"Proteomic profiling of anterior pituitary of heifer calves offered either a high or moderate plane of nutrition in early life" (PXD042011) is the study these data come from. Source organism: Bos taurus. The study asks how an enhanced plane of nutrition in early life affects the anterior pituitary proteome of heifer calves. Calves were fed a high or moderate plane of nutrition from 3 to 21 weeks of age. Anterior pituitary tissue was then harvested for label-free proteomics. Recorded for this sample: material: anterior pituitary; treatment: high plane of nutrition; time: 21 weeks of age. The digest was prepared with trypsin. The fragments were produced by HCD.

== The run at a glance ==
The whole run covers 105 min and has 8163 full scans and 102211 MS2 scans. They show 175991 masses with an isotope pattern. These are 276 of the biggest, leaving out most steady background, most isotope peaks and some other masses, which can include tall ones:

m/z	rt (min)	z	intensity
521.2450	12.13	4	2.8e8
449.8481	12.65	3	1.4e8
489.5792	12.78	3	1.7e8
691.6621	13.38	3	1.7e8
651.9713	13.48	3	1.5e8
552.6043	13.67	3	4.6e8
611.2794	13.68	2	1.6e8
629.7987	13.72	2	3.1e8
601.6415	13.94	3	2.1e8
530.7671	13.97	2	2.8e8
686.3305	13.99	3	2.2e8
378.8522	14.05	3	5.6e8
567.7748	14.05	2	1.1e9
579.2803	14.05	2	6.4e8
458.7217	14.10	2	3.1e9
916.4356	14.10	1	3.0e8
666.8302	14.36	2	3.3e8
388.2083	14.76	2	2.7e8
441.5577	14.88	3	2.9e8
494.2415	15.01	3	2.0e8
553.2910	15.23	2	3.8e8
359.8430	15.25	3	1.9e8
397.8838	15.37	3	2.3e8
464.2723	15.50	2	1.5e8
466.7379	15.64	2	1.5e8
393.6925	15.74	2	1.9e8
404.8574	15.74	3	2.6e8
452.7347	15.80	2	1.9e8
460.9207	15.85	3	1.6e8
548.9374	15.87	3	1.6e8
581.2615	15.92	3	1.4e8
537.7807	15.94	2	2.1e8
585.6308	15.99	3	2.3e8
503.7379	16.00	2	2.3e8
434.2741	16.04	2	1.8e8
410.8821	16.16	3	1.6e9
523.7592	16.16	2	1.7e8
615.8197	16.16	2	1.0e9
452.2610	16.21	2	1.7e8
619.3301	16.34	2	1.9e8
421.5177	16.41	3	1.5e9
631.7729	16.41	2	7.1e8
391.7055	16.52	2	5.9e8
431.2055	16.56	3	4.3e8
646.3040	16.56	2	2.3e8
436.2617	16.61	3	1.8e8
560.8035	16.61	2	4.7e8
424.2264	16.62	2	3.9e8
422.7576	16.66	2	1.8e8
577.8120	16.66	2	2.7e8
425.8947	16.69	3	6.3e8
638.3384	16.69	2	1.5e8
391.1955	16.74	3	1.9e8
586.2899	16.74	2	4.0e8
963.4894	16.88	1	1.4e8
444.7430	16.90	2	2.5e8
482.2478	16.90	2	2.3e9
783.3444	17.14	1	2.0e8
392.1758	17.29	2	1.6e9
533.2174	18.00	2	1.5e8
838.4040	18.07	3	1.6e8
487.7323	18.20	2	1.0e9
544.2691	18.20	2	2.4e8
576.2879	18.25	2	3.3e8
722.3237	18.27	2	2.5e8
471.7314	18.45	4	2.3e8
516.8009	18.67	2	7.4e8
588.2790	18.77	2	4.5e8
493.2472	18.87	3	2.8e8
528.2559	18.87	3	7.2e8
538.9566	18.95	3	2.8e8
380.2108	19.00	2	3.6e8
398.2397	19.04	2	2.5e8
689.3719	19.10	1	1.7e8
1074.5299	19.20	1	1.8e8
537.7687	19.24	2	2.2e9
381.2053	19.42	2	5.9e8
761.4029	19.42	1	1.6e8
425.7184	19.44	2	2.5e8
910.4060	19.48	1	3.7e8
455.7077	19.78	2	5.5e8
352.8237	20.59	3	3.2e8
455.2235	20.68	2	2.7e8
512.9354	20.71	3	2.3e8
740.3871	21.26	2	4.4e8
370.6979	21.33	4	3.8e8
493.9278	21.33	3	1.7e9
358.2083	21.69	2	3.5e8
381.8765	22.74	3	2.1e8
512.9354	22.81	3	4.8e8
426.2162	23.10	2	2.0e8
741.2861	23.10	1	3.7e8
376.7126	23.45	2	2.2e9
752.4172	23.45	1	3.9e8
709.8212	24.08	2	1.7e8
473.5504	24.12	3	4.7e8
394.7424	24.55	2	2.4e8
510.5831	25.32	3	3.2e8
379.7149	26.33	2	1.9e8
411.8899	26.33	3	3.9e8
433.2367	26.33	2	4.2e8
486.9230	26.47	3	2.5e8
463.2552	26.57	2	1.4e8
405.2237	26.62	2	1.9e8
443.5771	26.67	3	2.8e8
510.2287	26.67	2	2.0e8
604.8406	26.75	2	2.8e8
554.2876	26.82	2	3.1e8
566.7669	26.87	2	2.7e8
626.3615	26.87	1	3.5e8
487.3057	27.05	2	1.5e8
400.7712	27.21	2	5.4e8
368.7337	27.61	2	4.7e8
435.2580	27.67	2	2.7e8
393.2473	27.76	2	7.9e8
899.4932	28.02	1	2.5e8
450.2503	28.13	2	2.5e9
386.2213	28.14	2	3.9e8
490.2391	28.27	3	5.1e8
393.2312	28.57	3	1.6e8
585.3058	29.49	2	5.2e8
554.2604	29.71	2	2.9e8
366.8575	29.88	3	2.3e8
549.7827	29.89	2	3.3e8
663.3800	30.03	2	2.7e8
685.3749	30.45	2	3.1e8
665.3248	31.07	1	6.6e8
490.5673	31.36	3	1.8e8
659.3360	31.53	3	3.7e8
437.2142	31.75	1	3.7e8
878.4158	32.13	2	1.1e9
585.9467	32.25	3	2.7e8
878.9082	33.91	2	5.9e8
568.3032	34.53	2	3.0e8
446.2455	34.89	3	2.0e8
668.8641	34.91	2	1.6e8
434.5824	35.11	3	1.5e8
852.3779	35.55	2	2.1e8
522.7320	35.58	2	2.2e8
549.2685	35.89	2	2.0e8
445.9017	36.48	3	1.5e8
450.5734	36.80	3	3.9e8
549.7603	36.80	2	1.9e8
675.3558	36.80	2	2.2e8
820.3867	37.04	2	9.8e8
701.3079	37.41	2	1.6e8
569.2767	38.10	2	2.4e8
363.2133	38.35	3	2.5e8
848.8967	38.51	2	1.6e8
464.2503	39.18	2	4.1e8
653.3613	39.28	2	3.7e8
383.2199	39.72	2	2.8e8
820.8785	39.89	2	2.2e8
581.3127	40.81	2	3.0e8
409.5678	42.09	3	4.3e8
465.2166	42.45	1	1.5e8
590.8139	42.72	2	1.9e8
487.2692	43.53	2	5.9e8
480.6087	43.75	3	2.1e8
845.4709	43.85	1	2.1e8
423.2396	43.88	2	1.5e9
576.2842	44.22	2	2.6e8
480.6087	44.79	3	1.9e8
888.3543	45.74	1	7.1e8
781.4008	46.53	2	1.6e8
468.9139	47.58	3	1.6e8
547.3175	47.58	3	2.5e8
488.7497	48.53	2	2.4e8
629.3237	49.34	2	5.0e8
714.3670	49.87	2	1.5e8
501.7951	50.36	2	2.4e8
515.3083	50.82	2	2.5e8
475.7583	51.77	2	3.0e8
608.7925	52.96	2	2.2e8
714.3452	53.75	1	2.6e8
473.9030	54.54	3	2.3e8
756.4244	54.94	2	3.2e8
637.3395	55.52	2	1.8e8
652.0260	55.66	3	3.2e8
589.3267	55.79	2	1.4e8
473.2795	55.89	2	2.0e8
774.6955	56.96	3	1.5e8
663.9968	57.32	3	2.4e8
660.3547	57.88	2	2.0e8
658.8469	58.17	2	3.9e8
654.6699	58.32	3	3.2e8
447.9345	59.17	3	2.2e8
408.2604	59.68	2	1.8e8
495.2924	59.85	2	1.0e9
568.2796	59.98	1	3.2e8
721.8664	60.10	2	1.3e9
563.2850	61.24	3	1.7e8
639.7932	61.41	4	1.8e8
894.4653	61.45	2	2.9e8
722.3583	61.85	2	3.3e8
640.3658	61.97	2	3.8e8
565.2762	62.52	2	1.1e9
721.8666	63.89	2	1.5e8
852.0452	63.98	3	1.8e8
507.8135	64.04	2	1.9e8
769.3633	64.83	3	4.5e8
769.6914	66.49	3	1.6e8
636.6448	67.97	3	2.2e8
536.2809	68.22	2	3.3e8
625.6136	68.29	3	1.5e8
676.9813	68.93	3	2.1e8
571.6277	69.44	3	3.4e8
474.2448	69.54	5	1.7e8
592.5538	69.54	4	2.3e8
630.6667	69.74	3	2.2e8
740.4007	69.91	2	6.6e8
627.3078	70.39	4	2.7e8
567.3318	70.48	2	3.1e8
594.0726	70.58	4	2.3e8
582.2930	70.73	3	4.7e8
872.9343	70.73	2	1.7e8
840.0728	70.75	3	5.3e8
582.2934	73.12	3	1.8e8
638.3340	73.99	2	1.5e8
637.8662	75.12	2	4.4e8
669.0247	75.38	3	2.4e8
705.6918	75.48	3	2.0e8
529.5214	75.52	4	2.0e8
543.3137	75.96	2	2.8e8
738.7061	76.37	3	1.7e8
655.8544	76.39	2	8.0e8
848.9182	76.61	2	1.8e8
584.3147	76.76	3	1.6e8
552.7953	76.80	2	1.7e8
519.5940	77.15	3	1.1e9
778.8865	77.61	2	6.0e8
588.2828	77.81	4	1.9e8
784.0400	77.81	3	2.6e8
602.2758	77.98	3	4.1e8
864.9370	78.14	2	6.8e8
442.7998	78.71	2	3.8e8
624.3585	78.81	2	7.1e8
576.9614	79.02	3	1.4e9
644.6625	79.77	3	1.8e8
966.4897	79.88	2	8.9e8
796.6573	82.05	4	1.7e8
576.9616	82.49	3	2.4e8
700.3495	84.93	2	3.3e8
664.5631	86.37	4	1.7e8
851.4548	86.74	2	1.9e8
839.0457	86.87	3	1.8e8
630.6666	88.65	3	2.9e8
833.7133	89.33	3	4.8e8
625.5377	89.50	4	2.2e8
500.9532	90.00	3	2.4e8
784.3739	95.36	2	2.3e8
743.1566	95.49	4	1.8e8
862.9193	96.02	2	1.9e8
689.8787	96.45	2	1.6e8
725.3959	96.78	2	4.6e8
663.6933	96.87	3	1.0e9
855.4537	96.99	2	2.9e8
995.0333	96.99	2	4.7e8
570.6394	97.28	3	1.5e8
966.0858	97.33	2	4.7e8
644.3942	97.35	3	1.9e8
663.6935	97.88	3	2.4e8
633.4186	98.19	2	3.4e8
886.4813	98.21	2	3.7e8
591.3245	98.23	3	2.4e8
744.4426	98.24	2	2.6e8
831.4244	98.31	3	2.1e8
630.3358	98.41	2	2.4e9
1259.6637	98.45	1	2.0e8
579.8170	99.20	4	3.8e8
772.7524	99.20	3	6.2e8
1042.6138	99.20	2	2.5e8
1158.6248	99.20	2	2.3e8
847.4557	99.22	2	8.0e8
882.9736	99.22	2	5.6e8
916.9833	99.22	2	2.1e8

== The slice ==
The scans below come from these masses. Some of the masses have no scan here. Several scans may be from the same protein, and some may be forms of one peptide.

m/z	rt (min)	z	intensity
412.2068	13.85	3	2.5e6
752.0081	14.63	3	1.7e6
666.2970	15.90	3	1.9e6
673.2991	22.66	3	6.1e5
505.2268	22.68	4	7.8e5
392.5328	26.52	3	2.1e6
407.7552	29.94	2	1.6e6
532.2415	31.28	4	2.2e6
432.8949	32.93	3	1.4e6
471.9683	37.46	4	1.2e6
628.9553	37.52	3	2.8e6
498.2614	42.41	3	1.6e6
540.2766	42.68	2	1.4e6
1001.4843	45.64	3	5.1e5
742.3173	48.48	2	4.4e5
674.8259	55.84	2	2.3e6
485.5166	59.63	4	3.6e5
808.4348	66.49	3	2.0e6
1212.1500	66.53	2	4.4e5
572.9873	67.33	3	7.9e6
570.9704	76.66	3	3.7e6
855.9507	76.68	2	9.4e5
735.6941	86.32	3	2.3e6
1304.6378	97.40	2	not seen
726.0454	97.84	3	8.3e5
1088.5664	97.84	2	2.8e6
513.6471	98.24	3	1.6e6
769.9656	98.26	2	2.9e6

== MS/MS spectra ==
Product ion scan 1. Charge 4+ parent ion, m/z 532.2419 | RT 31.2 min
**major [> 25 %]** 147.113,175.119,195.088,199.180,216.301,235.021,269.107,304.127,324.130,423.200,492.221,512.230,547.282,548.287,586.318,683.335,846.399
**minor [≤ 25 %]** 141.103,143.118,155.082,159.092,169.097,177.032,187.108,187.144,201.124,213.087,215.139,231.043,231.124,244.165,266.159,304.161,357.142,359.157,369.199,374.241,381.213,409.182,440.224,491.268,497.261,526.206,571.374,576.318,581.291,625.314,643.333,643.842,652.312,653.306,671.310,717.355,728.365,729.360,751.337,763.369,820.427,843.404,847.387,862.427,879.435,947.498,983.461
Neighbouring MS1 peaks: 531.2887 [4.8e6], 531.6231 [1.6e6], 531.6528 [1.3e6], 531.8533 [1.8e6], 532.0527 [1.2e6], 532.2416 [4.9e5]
Peak assignments:
159.092  immonium W
175.119  y(1)
269.107  b(2)
359.157  internal GSDV
369.199  y(3)
497.261  y(4)
512.230  b(5)
625.314  b(6)
671.310  y(11) 2+
683.335  y(5)
846.399  y(6)
983.461  y(7)
Call: MHSVGIC[Carbamidomethyl]GSDVHYWQHGR - 99%
Protein: Sorbitol dehydrogenase (SORD, Q58D31)

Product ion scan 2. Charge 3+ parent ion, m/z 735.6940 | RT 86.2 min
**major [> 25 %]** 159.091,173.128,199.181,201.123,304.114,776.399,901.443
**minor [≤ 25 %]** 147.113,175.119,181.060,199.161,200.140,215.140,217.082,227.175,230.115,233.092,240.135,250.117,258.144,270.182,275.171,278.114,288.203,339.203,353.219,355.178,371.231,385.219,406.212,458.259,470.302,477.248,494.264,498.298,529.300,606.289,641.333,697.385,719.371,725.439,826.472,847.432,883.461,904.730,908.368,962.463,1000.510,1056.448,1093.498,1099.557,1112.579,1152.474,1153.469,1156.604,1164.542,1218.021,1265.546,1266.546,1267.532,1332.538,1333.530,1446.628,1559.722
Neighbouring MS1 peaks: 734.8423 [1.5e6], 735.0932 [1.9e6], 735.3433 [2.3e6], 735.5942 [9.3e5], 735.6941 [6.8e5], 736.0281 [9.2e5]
Peak assignments:
147.113  y(1)
159.091  immonium W
200.140  b(2)
230.115  internal SAA
258.144  y(2)-NH3
275.171  y(2)
355.178  internal PAW
406.212  y(3)
458.259  internal KTDL
477.248  y(4)
529.300  b(5)
606.289  y(5)
697.385  b(7)
719.371  y(6)
776.399  y(7)
847.432  y(8)
883.461  b(8)
962.463  y(9)
1093.498  y(10)
1112.579  b(11)
1164.542  y(11)
Call: AKTDLPAWSAAMDAGLEAMQK - 99%
Protein: Triokinase/FMN cyclase (TKFC, Q58DK4)
Apparently also in the isolation window: SIIGVVPYFPYSK (2+, m/z 735.41): b(2) 201.123, b(4) 371.231, y(4) 494.264, y(7) 901.443, y(8) 1000.510, y(10) 1156.604

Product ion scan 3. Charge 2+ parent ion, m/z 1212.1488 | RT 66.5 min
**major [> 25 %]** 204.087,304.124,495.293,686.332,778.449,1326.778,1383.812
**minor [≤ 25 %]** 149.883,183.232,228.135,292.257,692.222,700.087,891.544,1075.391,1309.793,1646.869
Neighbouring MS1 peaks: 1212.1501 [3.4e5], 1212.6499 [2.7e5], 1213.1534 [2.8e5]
Peak assignments:
228.135  b(2)
495.293  y(5)
778.449  y(8)
891.544  y(9)
1326.778  y(13)
1383.812  y(14)
Call: NLSPTPAGSSQGPPLQIPVSPGPPK - 90%
Protein: Endoplasmic reticulum junction formation protein lunapark (LNPK, F6RBJ1)

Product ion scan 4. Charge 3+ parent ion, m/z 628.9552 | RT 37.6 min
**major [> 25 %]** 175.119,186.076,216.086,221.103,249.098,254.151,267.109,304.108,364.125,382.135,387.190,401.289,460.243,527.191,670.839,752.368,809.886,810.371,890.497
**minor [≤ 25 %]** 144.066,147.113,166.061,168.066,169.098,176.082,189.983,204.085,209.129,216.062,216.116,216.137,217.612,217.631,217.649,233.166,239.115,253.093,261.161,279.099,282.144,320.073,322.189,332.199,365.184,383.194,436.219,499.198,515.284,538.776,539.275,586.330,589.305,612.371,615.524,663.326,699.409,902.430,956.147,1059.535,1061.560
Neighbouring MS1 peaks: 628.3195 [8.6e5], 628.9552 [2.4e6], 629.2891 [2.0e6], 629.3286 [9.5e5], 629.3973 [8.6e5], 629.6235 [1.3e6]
Peak assignments:
175.119  y(1)
239.115  a(2)
249.098  b(2)-H2O
267.109  b(2)
364.125  b(3)-H2O
382.135  b(3)
527.191  b(4)-H2O
538.776  y(9) 2+
539.275  y(9) 2+ M+1
589.305  y(10) 2+
670.839  y(11) 2+
752.368  y(12) 2+
809.886  y(13) 2+
1059.535  y(9)-NH3
Call: EHDYYTPTGEFRVDR - 90%
Protein: Dolichyl-diphosphooligosaccharide--protein glycosyltransferase subunit STT3A (STT3A, Q2KJI2)

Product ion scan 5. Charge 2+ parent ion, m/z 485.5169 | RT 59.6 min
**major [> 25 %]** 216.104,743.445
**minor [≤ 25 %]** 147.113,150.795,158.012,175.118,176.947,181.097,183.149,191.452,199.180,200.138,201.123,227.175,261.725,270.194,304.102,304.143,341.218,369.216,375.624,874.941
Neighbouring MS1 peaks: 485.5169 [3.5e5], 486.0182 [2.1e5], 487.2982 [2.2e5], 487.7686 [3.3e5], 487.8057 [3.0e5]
Peak assignments: -
Call: no reliable match

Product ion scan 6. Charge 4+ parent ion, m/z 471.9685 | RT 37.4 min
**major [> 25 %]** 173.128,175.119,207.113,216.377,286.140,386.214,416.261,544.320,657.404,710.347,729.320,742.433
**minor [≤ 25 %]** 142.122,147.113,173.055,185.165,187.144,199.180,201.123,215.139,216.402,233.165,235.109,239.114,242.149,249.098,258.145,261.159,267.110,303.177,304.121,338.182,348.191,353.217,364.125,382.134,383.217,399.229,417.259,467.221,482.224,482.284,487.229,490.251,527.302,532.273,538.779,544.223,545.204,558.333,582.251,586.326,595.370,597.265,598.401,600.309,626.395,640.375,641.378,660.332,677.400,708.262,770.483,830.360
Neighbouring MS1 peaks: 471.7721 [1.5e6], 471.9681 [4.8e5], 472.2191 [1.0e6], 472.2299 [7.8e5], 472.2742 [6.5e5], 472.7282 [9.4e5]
The same neutral mass as scan 4, in a different charge state and at about the same time. Shared peaks include that scan's b(2), b(3), y(1) and y(9) 2+.
Peak assignments:
175.119  y(1)
239.114  a(2)
249.098  b(2)-H2O
267.110  b(2)
338.182  y(5)-NH3 2+
364.125  b(3)-H2O
382.134  b(3)
490.251  y(8) 2+
527.302  y(4)-H2O
538.779  y(9) 2+
545.204  b(4)
708.262  b(5)
Call: EHDYYTPTGEFRVDR - 90%
Protein: Dolichyl-diphosphooligosaccharide--protein glycosyltransferase subunit STT3A (STT3A, Q2KJI2)

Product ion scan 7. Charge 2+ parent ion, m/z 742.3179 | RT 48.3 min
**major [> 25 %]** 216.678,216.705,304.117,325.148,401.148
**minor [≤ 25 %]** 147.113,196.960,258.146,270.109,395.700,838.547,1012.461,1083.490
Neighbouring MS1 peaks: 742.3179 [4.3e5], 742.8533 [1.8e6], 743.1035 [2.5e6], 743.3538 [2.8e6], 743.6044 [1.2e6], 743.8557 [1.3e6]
Peak assignments:
147.113  y(1)
258.146  y(2)-H2O
270.109  b(3)
401.148  b(4)
1012.461  y(8)
1083.490  y(9)
Call: [Gln->pyro-Glu]-QASMADYEETVEK - 90%
Protein: Alpha-aminoadipic semialdehyde dehydrogenase (ALDH7A1, Q2KJC9)

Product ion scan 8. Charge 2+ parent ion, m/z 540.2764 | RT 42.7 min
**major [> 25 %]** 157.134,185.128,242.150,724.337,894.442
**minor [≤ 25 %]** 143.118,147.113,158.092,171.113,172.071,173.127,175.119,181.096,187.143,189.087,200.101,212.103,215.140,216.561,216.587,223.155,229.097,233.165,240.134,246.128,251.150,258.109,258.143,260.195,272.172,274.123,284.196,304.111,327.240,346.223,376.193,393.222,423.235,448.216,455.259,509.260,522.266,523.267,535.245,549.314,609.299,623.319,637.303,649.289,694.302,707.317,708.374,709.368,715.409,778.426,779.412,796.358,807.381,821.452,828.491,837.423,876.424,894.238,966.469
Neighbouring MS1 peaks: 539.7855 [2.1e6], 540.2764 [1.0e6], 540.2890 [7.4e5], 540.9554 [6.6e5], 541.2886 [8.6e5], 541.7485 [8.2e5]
Peak assignments:
143.118  a(2)
158.092  y(1)-NH3
171.113  b(2)
175.119  y(1)
284.196  b(3)
448.216  y(4)
535.245  y(5)
649.289  y(6)
796.358  y(7)
966.469  y(9)
Call: IGLFNSSADR - 99%
Protein: Glycogen [starch] synthase, muscle (GYS1, A7MB78)
Apparently also in the isolation window: ALGLSNFNSR (2+, m/z 539.79): b(2) 185.128, b(3) 242.150, y(3) 376.193, y(5) 637.303, y(6) 724.337, y(7) 837.423, y(8) 894.442

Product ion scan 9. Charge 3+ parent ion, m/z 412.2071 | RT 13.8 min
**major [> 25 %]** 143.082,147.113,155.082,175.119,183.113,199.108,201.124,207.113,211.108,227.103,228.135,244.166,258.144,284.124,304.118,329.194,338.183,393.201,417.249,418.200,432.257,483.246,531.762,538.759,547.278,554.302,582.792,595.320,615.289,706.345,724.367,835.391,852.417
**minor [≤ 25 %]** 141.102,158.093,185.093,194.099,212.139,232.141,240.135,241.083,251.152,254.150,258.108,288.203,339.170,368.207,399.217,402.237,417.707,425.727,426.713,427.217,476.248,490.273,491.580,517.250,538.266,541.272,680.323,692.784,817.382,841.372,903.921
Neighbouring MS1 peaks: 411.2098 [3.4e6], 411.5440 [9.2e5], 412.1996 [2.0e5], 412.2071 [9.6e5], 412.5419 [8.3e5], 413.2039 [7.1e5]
Peak assignments:
147.113  y(1)
155.082  b(2)
258.144  y(2)-H2O
284.124  b(3)
393.201  y(9) 3+
417.707  y(6)-H2O 2+
418.200  y(6)-NH3 2+
426.713  y(6) 2+
427.217  y(6) 2+ M+1
432.257  y(3)
476.248  y(7) 2+
531.762  y(8)-H2O 2+
595.320  y(4)
724.367  y(5)
835.391  y(6)-NH3
852.417  y(6)
Call: GPEVQEYREK - 99%
Protein: 14-3-3 protein sigma (SFN, Q0VC36)

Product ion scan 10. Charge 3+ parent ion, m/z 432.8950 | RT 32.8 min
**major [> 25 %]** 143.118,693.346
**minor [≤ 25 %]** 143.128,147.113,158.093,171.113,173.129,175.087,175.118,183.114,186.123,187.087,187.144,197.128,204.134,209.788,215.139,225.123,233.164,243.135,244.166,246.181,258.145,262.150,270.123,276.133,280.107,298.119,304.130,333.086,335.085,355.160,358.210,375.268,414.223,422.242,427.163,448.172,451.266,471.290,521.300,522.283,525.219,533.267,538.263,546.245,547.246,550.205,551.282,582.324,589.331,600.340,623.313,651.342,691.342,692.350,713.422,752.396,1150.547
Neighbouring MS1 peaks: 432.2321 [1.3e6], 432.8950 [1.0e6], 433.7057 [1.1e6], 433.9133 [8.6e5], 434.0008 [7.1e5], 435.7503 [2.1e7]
Peak assignments:
147.113  y(1)
244.166  y(2)
358.210  y(3)
471.290  y(4)
582.324  y(5)-H2O
600.340  y(5)
713.422  y(6)
1150.547  b(10)
Call: NFNHALELNPK - 90%
Protein: Protein O-mannosyl-transferase TMTC3 (TMTC3, E1BG63)

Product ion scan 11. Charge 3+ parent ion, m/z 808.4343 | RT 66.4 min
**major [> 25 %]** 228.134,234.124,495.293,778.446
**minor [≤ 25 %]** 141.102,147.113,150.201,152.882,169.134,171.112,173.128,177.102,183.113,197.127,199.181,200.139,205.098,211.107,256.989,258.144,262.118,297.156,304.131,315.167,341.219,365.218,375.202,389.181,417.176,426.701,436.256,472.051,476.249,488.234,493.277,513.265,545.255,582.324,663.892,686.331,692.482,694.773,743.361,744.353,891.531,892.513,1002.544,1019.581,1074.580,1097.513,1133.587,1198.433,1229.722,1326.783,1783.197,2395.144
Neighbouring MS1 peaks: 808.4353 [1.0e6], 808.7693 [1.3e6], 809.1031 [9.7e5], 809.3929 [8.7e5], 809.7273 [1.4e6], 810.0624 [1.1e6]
Same neutral mass as scan 3, at another charge and at about the same time. The peaks in common include that scan's b(2), y(5), y(8), y(9) and y(13).
Peak assignments:
147.113  y(1)
169.134  internal PV-CO
171.112  y(3) 2+
197.127  internal PV
200.139  a(2)
211.107  b(2)-NH3
228.134  b(2)
297.156  b(3)-H2O
315.167  b(3)
341.219  y(3)
365.218  internal GPPL
436.256  internal PPLQ
495.293  y(5)
513.265  b(5)
582.324  y(6)
663.892  y(13) 2+
778.446  y(8)
891.531  y(9)
1019.581  y(10)
1097.513  b(12)
1229.722  y(12)
1326.783  y(13)
Call: NLSPTPAGSSQGPPLQIPVSPGPPK - 99%
Protein: Endoplasmic reticulum junction formation protein lunapark (LNPK, F6RBJ1)

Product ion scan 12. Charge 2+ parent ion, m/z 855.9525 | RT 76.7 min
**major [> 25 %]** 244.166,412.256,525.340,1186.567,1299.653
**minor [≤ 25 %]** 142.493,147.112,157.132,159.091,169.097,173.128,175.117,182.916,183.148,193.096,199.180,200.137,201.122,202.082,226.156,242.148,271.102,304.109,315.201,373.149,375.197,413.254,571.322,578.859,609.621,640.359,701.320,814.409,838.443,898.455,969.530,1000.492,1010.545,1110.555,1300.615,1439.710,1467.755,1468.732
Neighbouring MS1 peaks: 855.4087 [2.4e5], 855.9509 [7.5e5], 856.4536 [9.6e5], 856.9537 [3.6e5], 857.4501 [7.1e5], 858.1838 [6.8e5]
Peak assignments:
147.112  y(1)
159.091  immonium W
169.097  internal PA
173.128  internal SI-CO
201.122  internal SI
226.156  y(2)-H2O
244.166  y(2)
315.201  y(3)
373.149  internal WAD
412.256  y(4)
525.340  y(5)
640.359  y(6)
814.409  b(7)
1000.492  b(8)
1186.567  b(10)
1299.653  b(11)
1467.755  b(13)
Call: AREAWSIWADIPAPK - 99%
Protein: a variant or close relative of Alpha-aminoadipic semialdehyde dehydrogenase (ALDH7A1, Q2KJC9)

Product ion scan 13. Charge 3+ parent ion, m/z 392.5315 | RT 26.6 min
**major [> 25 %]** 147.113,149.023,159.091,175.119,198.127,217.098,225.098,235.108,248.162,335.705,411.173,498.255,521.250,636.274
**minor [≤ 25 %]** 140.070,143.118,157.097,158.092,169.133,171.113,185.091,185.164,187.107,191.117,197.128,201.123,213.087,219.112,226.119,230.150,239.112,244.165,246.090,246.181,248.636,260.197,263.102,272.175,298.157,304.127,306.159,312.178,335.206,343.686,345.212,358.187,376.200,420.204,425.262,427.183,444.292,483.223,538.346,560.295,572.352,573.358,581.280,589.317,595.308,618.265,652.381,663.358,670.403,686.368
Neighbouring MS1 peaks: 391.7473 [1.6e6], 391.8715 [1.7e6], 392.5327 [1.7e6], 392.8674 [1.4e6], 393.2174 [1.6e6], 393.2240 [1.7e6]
Peak assignments:
147.113  y(1)
159.091  immonium W
225.098  b(2)
230.150  y(2)-H2O
248.162  y(2)
298.157  y(5) 2+
411.173  b(3)
498.255  y(4)
581.280  b(5)
595.308  y(5)
Call: SHWLGPSYTK - 98%
Protein: AMP deaminase (AMPD2, A0A3Q1M723)

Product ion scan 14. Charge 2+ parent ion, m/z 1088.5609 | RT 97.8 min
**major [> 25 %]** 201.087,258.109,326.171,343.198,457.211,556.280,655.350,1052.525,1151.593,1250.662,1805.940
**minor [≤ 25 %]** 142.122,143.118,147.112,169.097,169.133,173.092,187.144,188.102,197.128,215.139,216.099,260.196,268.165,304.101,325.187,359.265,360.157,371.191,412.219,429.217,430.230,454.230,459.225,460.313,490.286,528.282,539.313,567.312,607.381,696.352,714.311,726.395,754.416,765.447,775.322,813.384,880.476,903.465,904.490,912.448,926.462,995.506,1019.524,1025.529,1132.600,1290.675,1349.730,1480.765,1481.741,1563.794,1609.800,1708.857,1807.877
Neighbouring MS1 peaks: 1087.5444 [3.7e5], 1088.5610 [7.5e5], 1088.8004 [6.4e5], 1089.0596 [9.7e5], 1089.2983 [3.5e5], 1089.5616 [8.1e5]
Peak assignments:
147.112  y(1)
169.133  internal PV-CO
173.092  a(2)
197.128  internal PV
201.087  b(2)
258.109  b(3)
260.196  y(2)
268.165  internal GIP
326.171  internal PVE
343.198  a(4)
359.265  y(3)
360.157  internal VEM
371.191  b(4)
457.211  internal PVEM
459.225  internal VEMV
460.313  y(4)
556.280  internal PVEMV
567.312  b(6)
607.381  y(5)
655.350  internal PVEMVV
696.352  b(7)
765.447  y(7)
880.476  y(8)
903.465  y(17) 2+
926.462  b(9)
995.506  y(9)
1025.529  b(10)
1052.525  y(10)
1151.593  y(11)
1250.662  y(12)
1349.730  y(13)
1480.765  y(14)
1609.800  y(15)
1805.940  y(17)
Call: AEGIPVEMVVVGDDSAFTVLK - 99%
Protein: Triokinase/FMN cyclase (TKFC, Q58DK4)

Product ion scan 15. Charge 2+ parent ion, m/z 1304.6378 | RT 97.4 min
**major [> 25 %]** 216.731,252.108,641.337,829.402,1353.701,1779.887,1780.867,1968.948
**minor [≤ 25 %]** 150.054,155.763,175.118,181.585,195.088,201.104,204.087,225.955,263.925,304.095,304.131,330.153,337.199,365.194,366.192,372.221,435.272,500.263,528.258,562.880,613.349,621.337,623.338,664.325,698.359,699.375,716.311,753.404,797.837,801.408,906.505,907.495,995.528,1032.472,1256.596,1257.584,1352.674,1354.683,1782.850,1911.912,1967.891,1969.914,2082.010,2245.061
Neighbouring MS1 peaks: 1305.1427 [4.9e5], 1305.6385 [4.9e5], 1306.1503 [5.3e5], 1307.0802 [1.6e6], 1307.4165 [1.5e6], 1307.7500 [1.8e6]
Peak assignments:
175.118  y(1)
195.088  b(2)
252.108  b(3)
337.199  a(4)
365.194  b(4)
435.272  y(3)
500.263  a(5)
528.258  b(5)
613.349  a(6)
621.337  y(5)
623.338  b(6)-H2O
641.337  b(6)
698.359  b(7)
801.408  a(8)
829.402  b(8)
906.505  y(8)
1256.596  b(12)
1352.674  y(12)
1779.887  y(16)
1969.914  b(19)-H2O
Call: GHGIYLGMPGC[Carbamidomethyl]LPAYDTLAGEFIR - 99%
Protein: Endoplasmic reticulum resident protein 29 (ERP29, P81623)

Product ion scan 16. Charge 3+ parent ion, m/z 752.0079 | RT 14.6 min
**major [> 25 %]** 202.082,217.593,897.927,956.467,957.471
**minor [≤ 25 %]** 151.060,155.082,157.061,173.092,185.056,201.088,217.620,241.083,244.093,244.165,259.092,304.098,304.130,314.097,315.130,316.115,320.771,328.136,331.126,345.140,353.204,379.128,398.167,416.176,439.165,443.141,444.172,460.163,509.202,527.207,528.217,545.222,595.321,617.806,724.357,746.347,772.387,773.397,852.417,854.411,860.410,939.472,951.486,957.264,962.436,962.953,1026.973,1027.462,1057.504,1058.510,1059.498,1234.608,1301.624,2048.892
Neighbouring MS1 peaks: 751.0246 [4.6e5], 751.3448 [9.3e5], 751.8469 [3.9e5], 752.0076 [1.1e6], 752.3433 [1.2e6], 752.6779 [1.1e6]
Relative to scan 9, the neutral mass is about 1019.40 Da heavier. The peaks in common include that scan's y(4), y(5) and y(6).
Peak assignments:
185.056  b(2)-NH3
202.082  b(2)
314.097  b(3)-NH3
331.126  b(3)
443.141  b(4)-NH3
460.163  b(4)
595.321  y(4)
617.806  y(10) 2+
724.357  y(5)
746.347  prec-NH3 3+
852.417  y(6)
854.411  y(14) 2+
897.927  y(15) 2+
951.486  y(7)
962.436  y(16) 2+
1026.973  y(17) 2+
1234.608  y(10)
Call: SNEESSEEKGPEVQEYREK - 99%
Protein: 14-3-3 protein sigma (SFN, Q0VC36)
Apparently also in the isolation window: AEDGATPSPSNETPK (2+, m/z 750.84): b(2) 201.088, y(2) 244.165, b(3) 316.115, b(5) 444.172, b(6) 545.222, y(7) 772.387, y(9) 956.467

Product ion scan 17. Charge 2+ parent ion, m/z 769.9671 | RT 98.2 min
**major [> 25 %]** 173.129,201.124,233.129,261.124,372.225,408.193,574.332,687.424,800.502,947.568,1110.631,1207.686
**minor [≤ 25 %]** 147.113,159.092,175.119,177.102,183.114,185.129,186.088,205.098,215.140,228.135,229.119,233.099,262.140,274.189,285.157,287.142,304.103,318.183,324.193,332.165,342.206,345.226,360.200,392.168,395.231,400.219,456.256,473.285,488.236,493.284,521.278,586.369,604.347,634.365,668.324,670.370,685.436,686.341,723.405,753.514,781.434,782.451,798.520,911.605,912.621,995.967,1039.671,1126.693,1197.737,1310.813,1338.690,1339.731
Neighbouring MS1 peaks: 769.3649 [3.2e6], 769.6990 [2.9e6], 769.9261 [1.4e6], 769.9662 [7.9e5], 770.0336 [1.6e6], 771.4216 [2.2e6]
Peak assignments:
175.119  y(1)
201.124  a(2)
229.119  b(2)
324.193  b(3)-H2O
342.206  b(3)
360.200  y(3)
395.231  b(4)-H2O
400.219  internal LASQ
456.256  y(4)-NH3
473.285  y(4)
586.369  y(5)
685.436  y(6)
723.405  b(7)-H2O
798.520  y(7)
911.605  y(8)
1039.671  y(9)
1126.693  y(10)
1197.737  y(11)
1310.813  y(12)
Call: EVLASQLLVLIGQR - 99%
Protein: RAB3 GTPase activating non-catalytic protein subunit 2 (RAB3GAP2, A0AAA9T768)

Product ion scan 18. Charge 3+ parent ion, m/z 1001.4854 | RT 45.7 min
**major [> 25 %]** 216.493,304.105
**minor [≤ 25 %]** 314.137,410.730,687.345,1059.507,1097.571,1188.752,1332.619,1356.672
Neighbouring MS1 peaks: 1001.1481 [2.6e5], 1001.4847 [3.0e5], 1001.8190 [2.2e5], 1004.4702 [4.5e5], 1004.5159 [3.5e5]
Peak assignments:
314.137  internal PSE
687.345  b(7)
1059.507  y(10)
1332.619  b(14)
1356.672  y(13)
Call: RGSVDTAPSSSVSTPSEPLSPASSLGEERN with an M+1 precursor - 60%
Protein: Glycogen [starch] synthase, muscle (GYS1, A7MB78), if the peptide is right

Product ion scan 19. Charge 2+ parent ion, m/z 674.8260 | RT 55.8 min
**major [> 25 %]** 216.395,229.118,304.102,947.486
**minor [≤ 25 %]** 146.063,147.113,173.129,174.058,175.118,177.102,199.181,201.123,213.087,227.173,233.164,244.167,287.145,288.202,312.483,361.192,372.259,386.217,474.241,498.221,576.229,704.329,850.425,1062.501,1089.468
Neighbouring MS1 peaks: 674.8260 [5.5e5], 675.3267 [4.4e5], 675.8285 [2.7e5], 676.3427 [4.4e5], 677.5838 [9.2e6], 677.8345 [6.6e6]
Peak assignments:
146.063  a(1)
147.113  y(1)
174.058  b(1)
244.167  y(2)
287.145  b(2)
372.259  y(3)
474.241  y(8) 2+
576.229  internal PDFTD
704.329  internal PDFTDK
850.425  y(7)
947.486  y(8)
1062.501  y(9)
Call: [Acetyl]-MIDPDFTDKPK - 99%
Protein: Cullin-4B (CUL4B, A0AAA9SAN6)

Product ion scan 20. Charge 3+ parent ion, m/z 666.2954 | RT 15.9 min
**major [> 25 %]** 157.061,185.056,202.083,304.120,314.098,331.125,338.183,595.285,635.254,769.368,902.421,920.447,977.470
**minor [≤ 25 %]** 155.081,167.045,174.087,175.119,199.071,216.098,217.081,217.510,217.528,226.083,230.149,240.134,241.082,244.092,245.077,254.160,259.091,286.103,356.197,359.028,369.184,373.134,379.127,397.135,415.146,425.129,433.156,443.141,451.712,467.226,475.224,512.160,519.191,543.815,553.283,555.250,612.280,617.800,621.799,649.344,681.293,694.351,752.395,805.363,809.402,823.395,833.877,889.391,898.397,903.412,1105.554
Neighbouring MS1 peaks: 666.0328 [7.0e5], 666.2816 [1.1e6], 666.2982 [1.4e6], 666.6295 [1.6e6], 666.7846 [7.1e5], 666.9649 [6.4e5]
Compared with scan 16, this peptide measures about 257.14 Da lighter. The peaks in common include that scan's b(2) and b(3). Moved by the same mass: scan 16's y(4) to 338.183 (y(2) here), y(5) to 467.226 (y(3) here), y(6) to 595.285 (y(4) here), y(7) to 694.351 (y(5) here), y(10) to 977.470 (y(8) here).
Peak assignments:
155.081  internal GP
174.087  a(2)
175.119  y(1)
185.056  b(2)-NH3
199.071  internal ES-H2O
202.083  b(2)
216.098  internal NE-CO
217.081  internal ES
226.083  internal NE-H2O
241.082  internal EE-H2O
244.092  internal NE
259.091  internal EE
314.098  b(3)-NH3
331.125  b(3)
338.183  y(2)
373.134  internal NEE
433.156  internal EESS
443.141  b(4)-NH3
467.226  y(3)
553.283  y(9) 2+
595.285  y(4)
617.800  y(10) 2+
694.351  y(5)
769.368  y(13) 2+
823.395  y(6)
833.877  y(14) 2+
889.391  y(15)-H2O 2+
898.397  y(15) 2+
903.412  y(7)-NH3
920.447  y(7)
977.470  y(8)
1105.554  y(9)
Call: SNEESSEEKGPEVQEYR - 99%
Protein: 14-3-3 protein sigma (SFN, Q0VC36)

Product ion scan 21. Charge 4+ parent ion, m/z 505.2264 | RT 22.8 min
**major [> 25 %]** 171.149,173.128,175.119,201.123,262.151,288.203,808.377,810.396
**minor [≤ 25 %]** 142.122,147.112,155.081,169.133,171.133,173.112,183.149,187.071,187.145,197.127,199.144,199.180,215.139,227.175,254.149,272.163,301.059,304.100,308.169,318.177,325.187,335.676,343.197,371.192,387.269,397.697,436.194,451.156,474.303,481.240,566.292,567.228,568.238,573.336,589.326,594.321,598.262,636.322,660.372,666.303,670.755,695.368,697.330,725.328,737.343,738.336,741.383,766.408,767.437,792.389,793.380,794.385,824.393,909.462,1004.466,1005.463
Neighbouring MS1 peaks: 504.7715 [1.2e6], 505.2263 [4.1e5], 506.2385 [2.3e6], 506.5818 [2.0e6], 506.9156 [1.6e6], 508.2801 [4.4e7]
Peak assignments:
175.119  y(1)
288.203  y(2)
387.269  y(3)
451.156  b(4)-H2O
474.303  y(4)
589.326  y(5)
636.322  y(12) 2+
660.372  y(6)
670.755  b(12)-H2O 2+
Call: ESHDYDGDRPGEADSVLR - 90%
Protein: SURP and G-patch domain containing 2 (SUGP2, A0AAA9T8H1)

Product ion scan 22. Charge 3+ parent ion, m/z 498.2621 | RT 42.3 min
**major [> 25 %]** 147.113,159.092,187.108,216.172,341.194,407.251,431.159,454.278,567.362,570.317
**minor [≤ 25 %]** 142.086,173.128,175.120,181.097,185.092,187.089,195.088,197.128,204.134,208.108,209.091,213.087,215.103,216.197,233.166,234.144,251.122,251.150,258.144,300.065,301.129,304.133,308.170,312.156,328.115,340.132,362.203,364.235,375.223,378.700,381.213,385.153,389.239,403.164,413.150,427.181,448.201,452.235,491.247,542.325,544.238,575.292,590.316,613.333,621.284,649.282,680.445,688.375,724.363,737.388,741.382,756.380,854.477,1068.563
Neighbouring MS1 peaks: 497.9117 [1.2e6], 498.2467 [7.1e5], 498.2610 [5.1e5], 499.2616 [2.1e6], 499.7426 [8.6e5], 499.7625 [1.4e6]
Peak assignments:
147.113  y(1)
159.092  immonium W
258.144  y(2)-NH3
362.203  y(3)
378.700  b(5) 2+
389.239  b(3)-H2O
407.251  b(3)
452.235  b(6) 2+
491.247  y(4)
570.317  b(4)
590.316  y(5)
737.388  y(6)
Call: RLHYWFVESQK - 99%
Protein: Lysosomal protective protein (CTSA, Q3MI05)

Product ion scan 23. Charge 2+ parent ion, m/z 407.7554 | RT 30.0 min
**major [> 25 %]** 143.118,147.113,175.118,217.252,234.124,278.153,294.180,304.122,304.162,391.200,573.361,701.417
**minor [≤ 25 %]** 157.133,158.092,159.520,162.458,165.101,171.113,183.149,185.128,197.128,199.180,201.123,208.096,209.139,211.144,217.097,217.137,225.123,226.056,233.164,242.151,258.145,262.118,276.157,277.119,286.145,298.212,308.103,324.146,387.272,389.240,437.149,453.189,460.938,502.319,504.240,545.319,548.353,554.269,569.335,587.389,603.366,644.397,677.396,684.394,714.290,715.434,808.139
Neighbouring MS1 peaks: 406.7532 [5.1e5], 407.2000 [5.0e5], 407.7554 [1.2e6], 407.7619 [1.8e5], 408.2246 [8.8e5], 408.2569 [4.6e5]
Peak assignments:
147.113  y(1)
225.123  b(2)-NH3
242.151  b(2)
258.145  y(2)-H2O
276.157  y(2)
298.212  internal ALL
389.240  y(3)
502.319  y(4)
573.361  y(5)
684.394  y(6)-NH3
701.417  y(6)
Call: LQALLEK - 98%
Protein: RAB3 GTPase activating non-catalytic protein subunit 2 (RAB3GAP2, A0AAA9T768)

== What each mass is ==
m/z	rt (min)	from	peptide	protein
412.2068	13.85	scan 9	GPEVQEYREK	SFN
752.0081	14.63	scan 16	SNEESSEEKGPEVQEYREK	SFN
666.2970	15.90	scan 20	SNEESSEEKGPEVQEYR	SFN
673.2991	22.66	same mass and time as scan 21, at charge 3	ESHDYDGDRPGEADSVLR	SUGP2
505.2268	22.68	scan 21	ESHDYDGDRPGEADSVLR	SUGP2
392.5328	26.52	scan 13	SHWLGPSYTK	AMPD2
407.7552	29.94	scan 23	LQALLEK	RAB3GAP2
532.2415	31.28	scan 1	MHSVGIC[Carbamidomethyl]GSDVHYWQHGR	SORD
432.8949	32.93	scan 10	NFNHALELNPK	TMTC3
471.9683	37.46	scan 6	EHDYYTPTGEFRVDR	STT3A
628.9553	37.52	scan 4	EHDYYTPTGEFRVDR	STT3A
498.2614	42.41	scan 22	RLHYWFVESQK	CTSA
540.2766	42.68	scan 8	IGLFNSSADR	GYS1
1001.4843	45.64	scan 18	RGSVDTAPSSSVSTPSEPLSPASSLGEERN with an M+1 precursor (uncertain)	GYS1, if the peptide is right
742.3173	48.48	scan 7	[Gln->pyro-Glu]-QASMADYEETVEK	ALDH7A1
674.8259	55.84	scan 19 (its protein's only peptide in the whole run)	[Acetyl]-MIDPDFTDKPK	CUL4B (rests on one peptide)
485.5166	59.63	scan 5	unknown	-
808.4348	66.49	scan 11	NLSPTPAGSSQGPPLQIPVSPGPPK	LNPK
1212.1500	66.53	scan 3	NLSPTPAGSSQGPPLQIPVSPGPPK	LNPK
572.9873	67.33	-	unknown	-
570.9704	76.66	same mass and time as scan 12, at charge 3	AREAWSIWADIPAPK	a variant or close relative of ALDH7A1
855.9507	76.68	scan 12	AREAWSIWADIPAPK	a variant or close relative of ALDH7A1
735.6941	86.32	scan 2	AKTDLPAWSAAMDAGLEAMQK	TKFC
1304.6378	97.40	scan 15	GHGIYLGMPGC[Carbamidomethyl]LPAYDTLAGEFIR	ERP29
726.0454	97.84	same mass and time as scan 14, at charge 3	AEGIPVEMVVVGDDSAFTVLK	TKFC
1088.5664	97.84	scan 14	AEGIPVEMVVVGDDSAFTVLK	TKFC
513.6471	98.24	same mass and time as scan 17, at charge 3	EVLASQLLVLIGQR	RAB3GAP2
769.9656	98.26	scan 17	EVLASQLLVLIGQR	RAB3GAP2

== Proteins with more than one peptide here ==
- Scans 2 and 14: 2 peptides of Triokinase/FMN cyclase (TKFC, Q58DK4). These scans cover residues 127-147 and 464-484 of its 578 residues.
- Scans 7 and 12: 2 peptides of Alpha-aminoadipic semialdehyde dehydrogenase (ALDH7A1, Q2KJC9) or of its close relatives.
- Scans 9, 16 and 20: 3 peptides of 14-3-3 protein sigma (SFN, Q0VC36). These scans cover residues 69-87 of its 248 residues.
- Scans 17 and 23: 2 peptides of RAB3 GTPase activating non-catalytic protein subunit 2 (RAB3GAP2, A0AAA9T768). These scans cover residues 685-691 and 1301-1314 of its 1396 residues.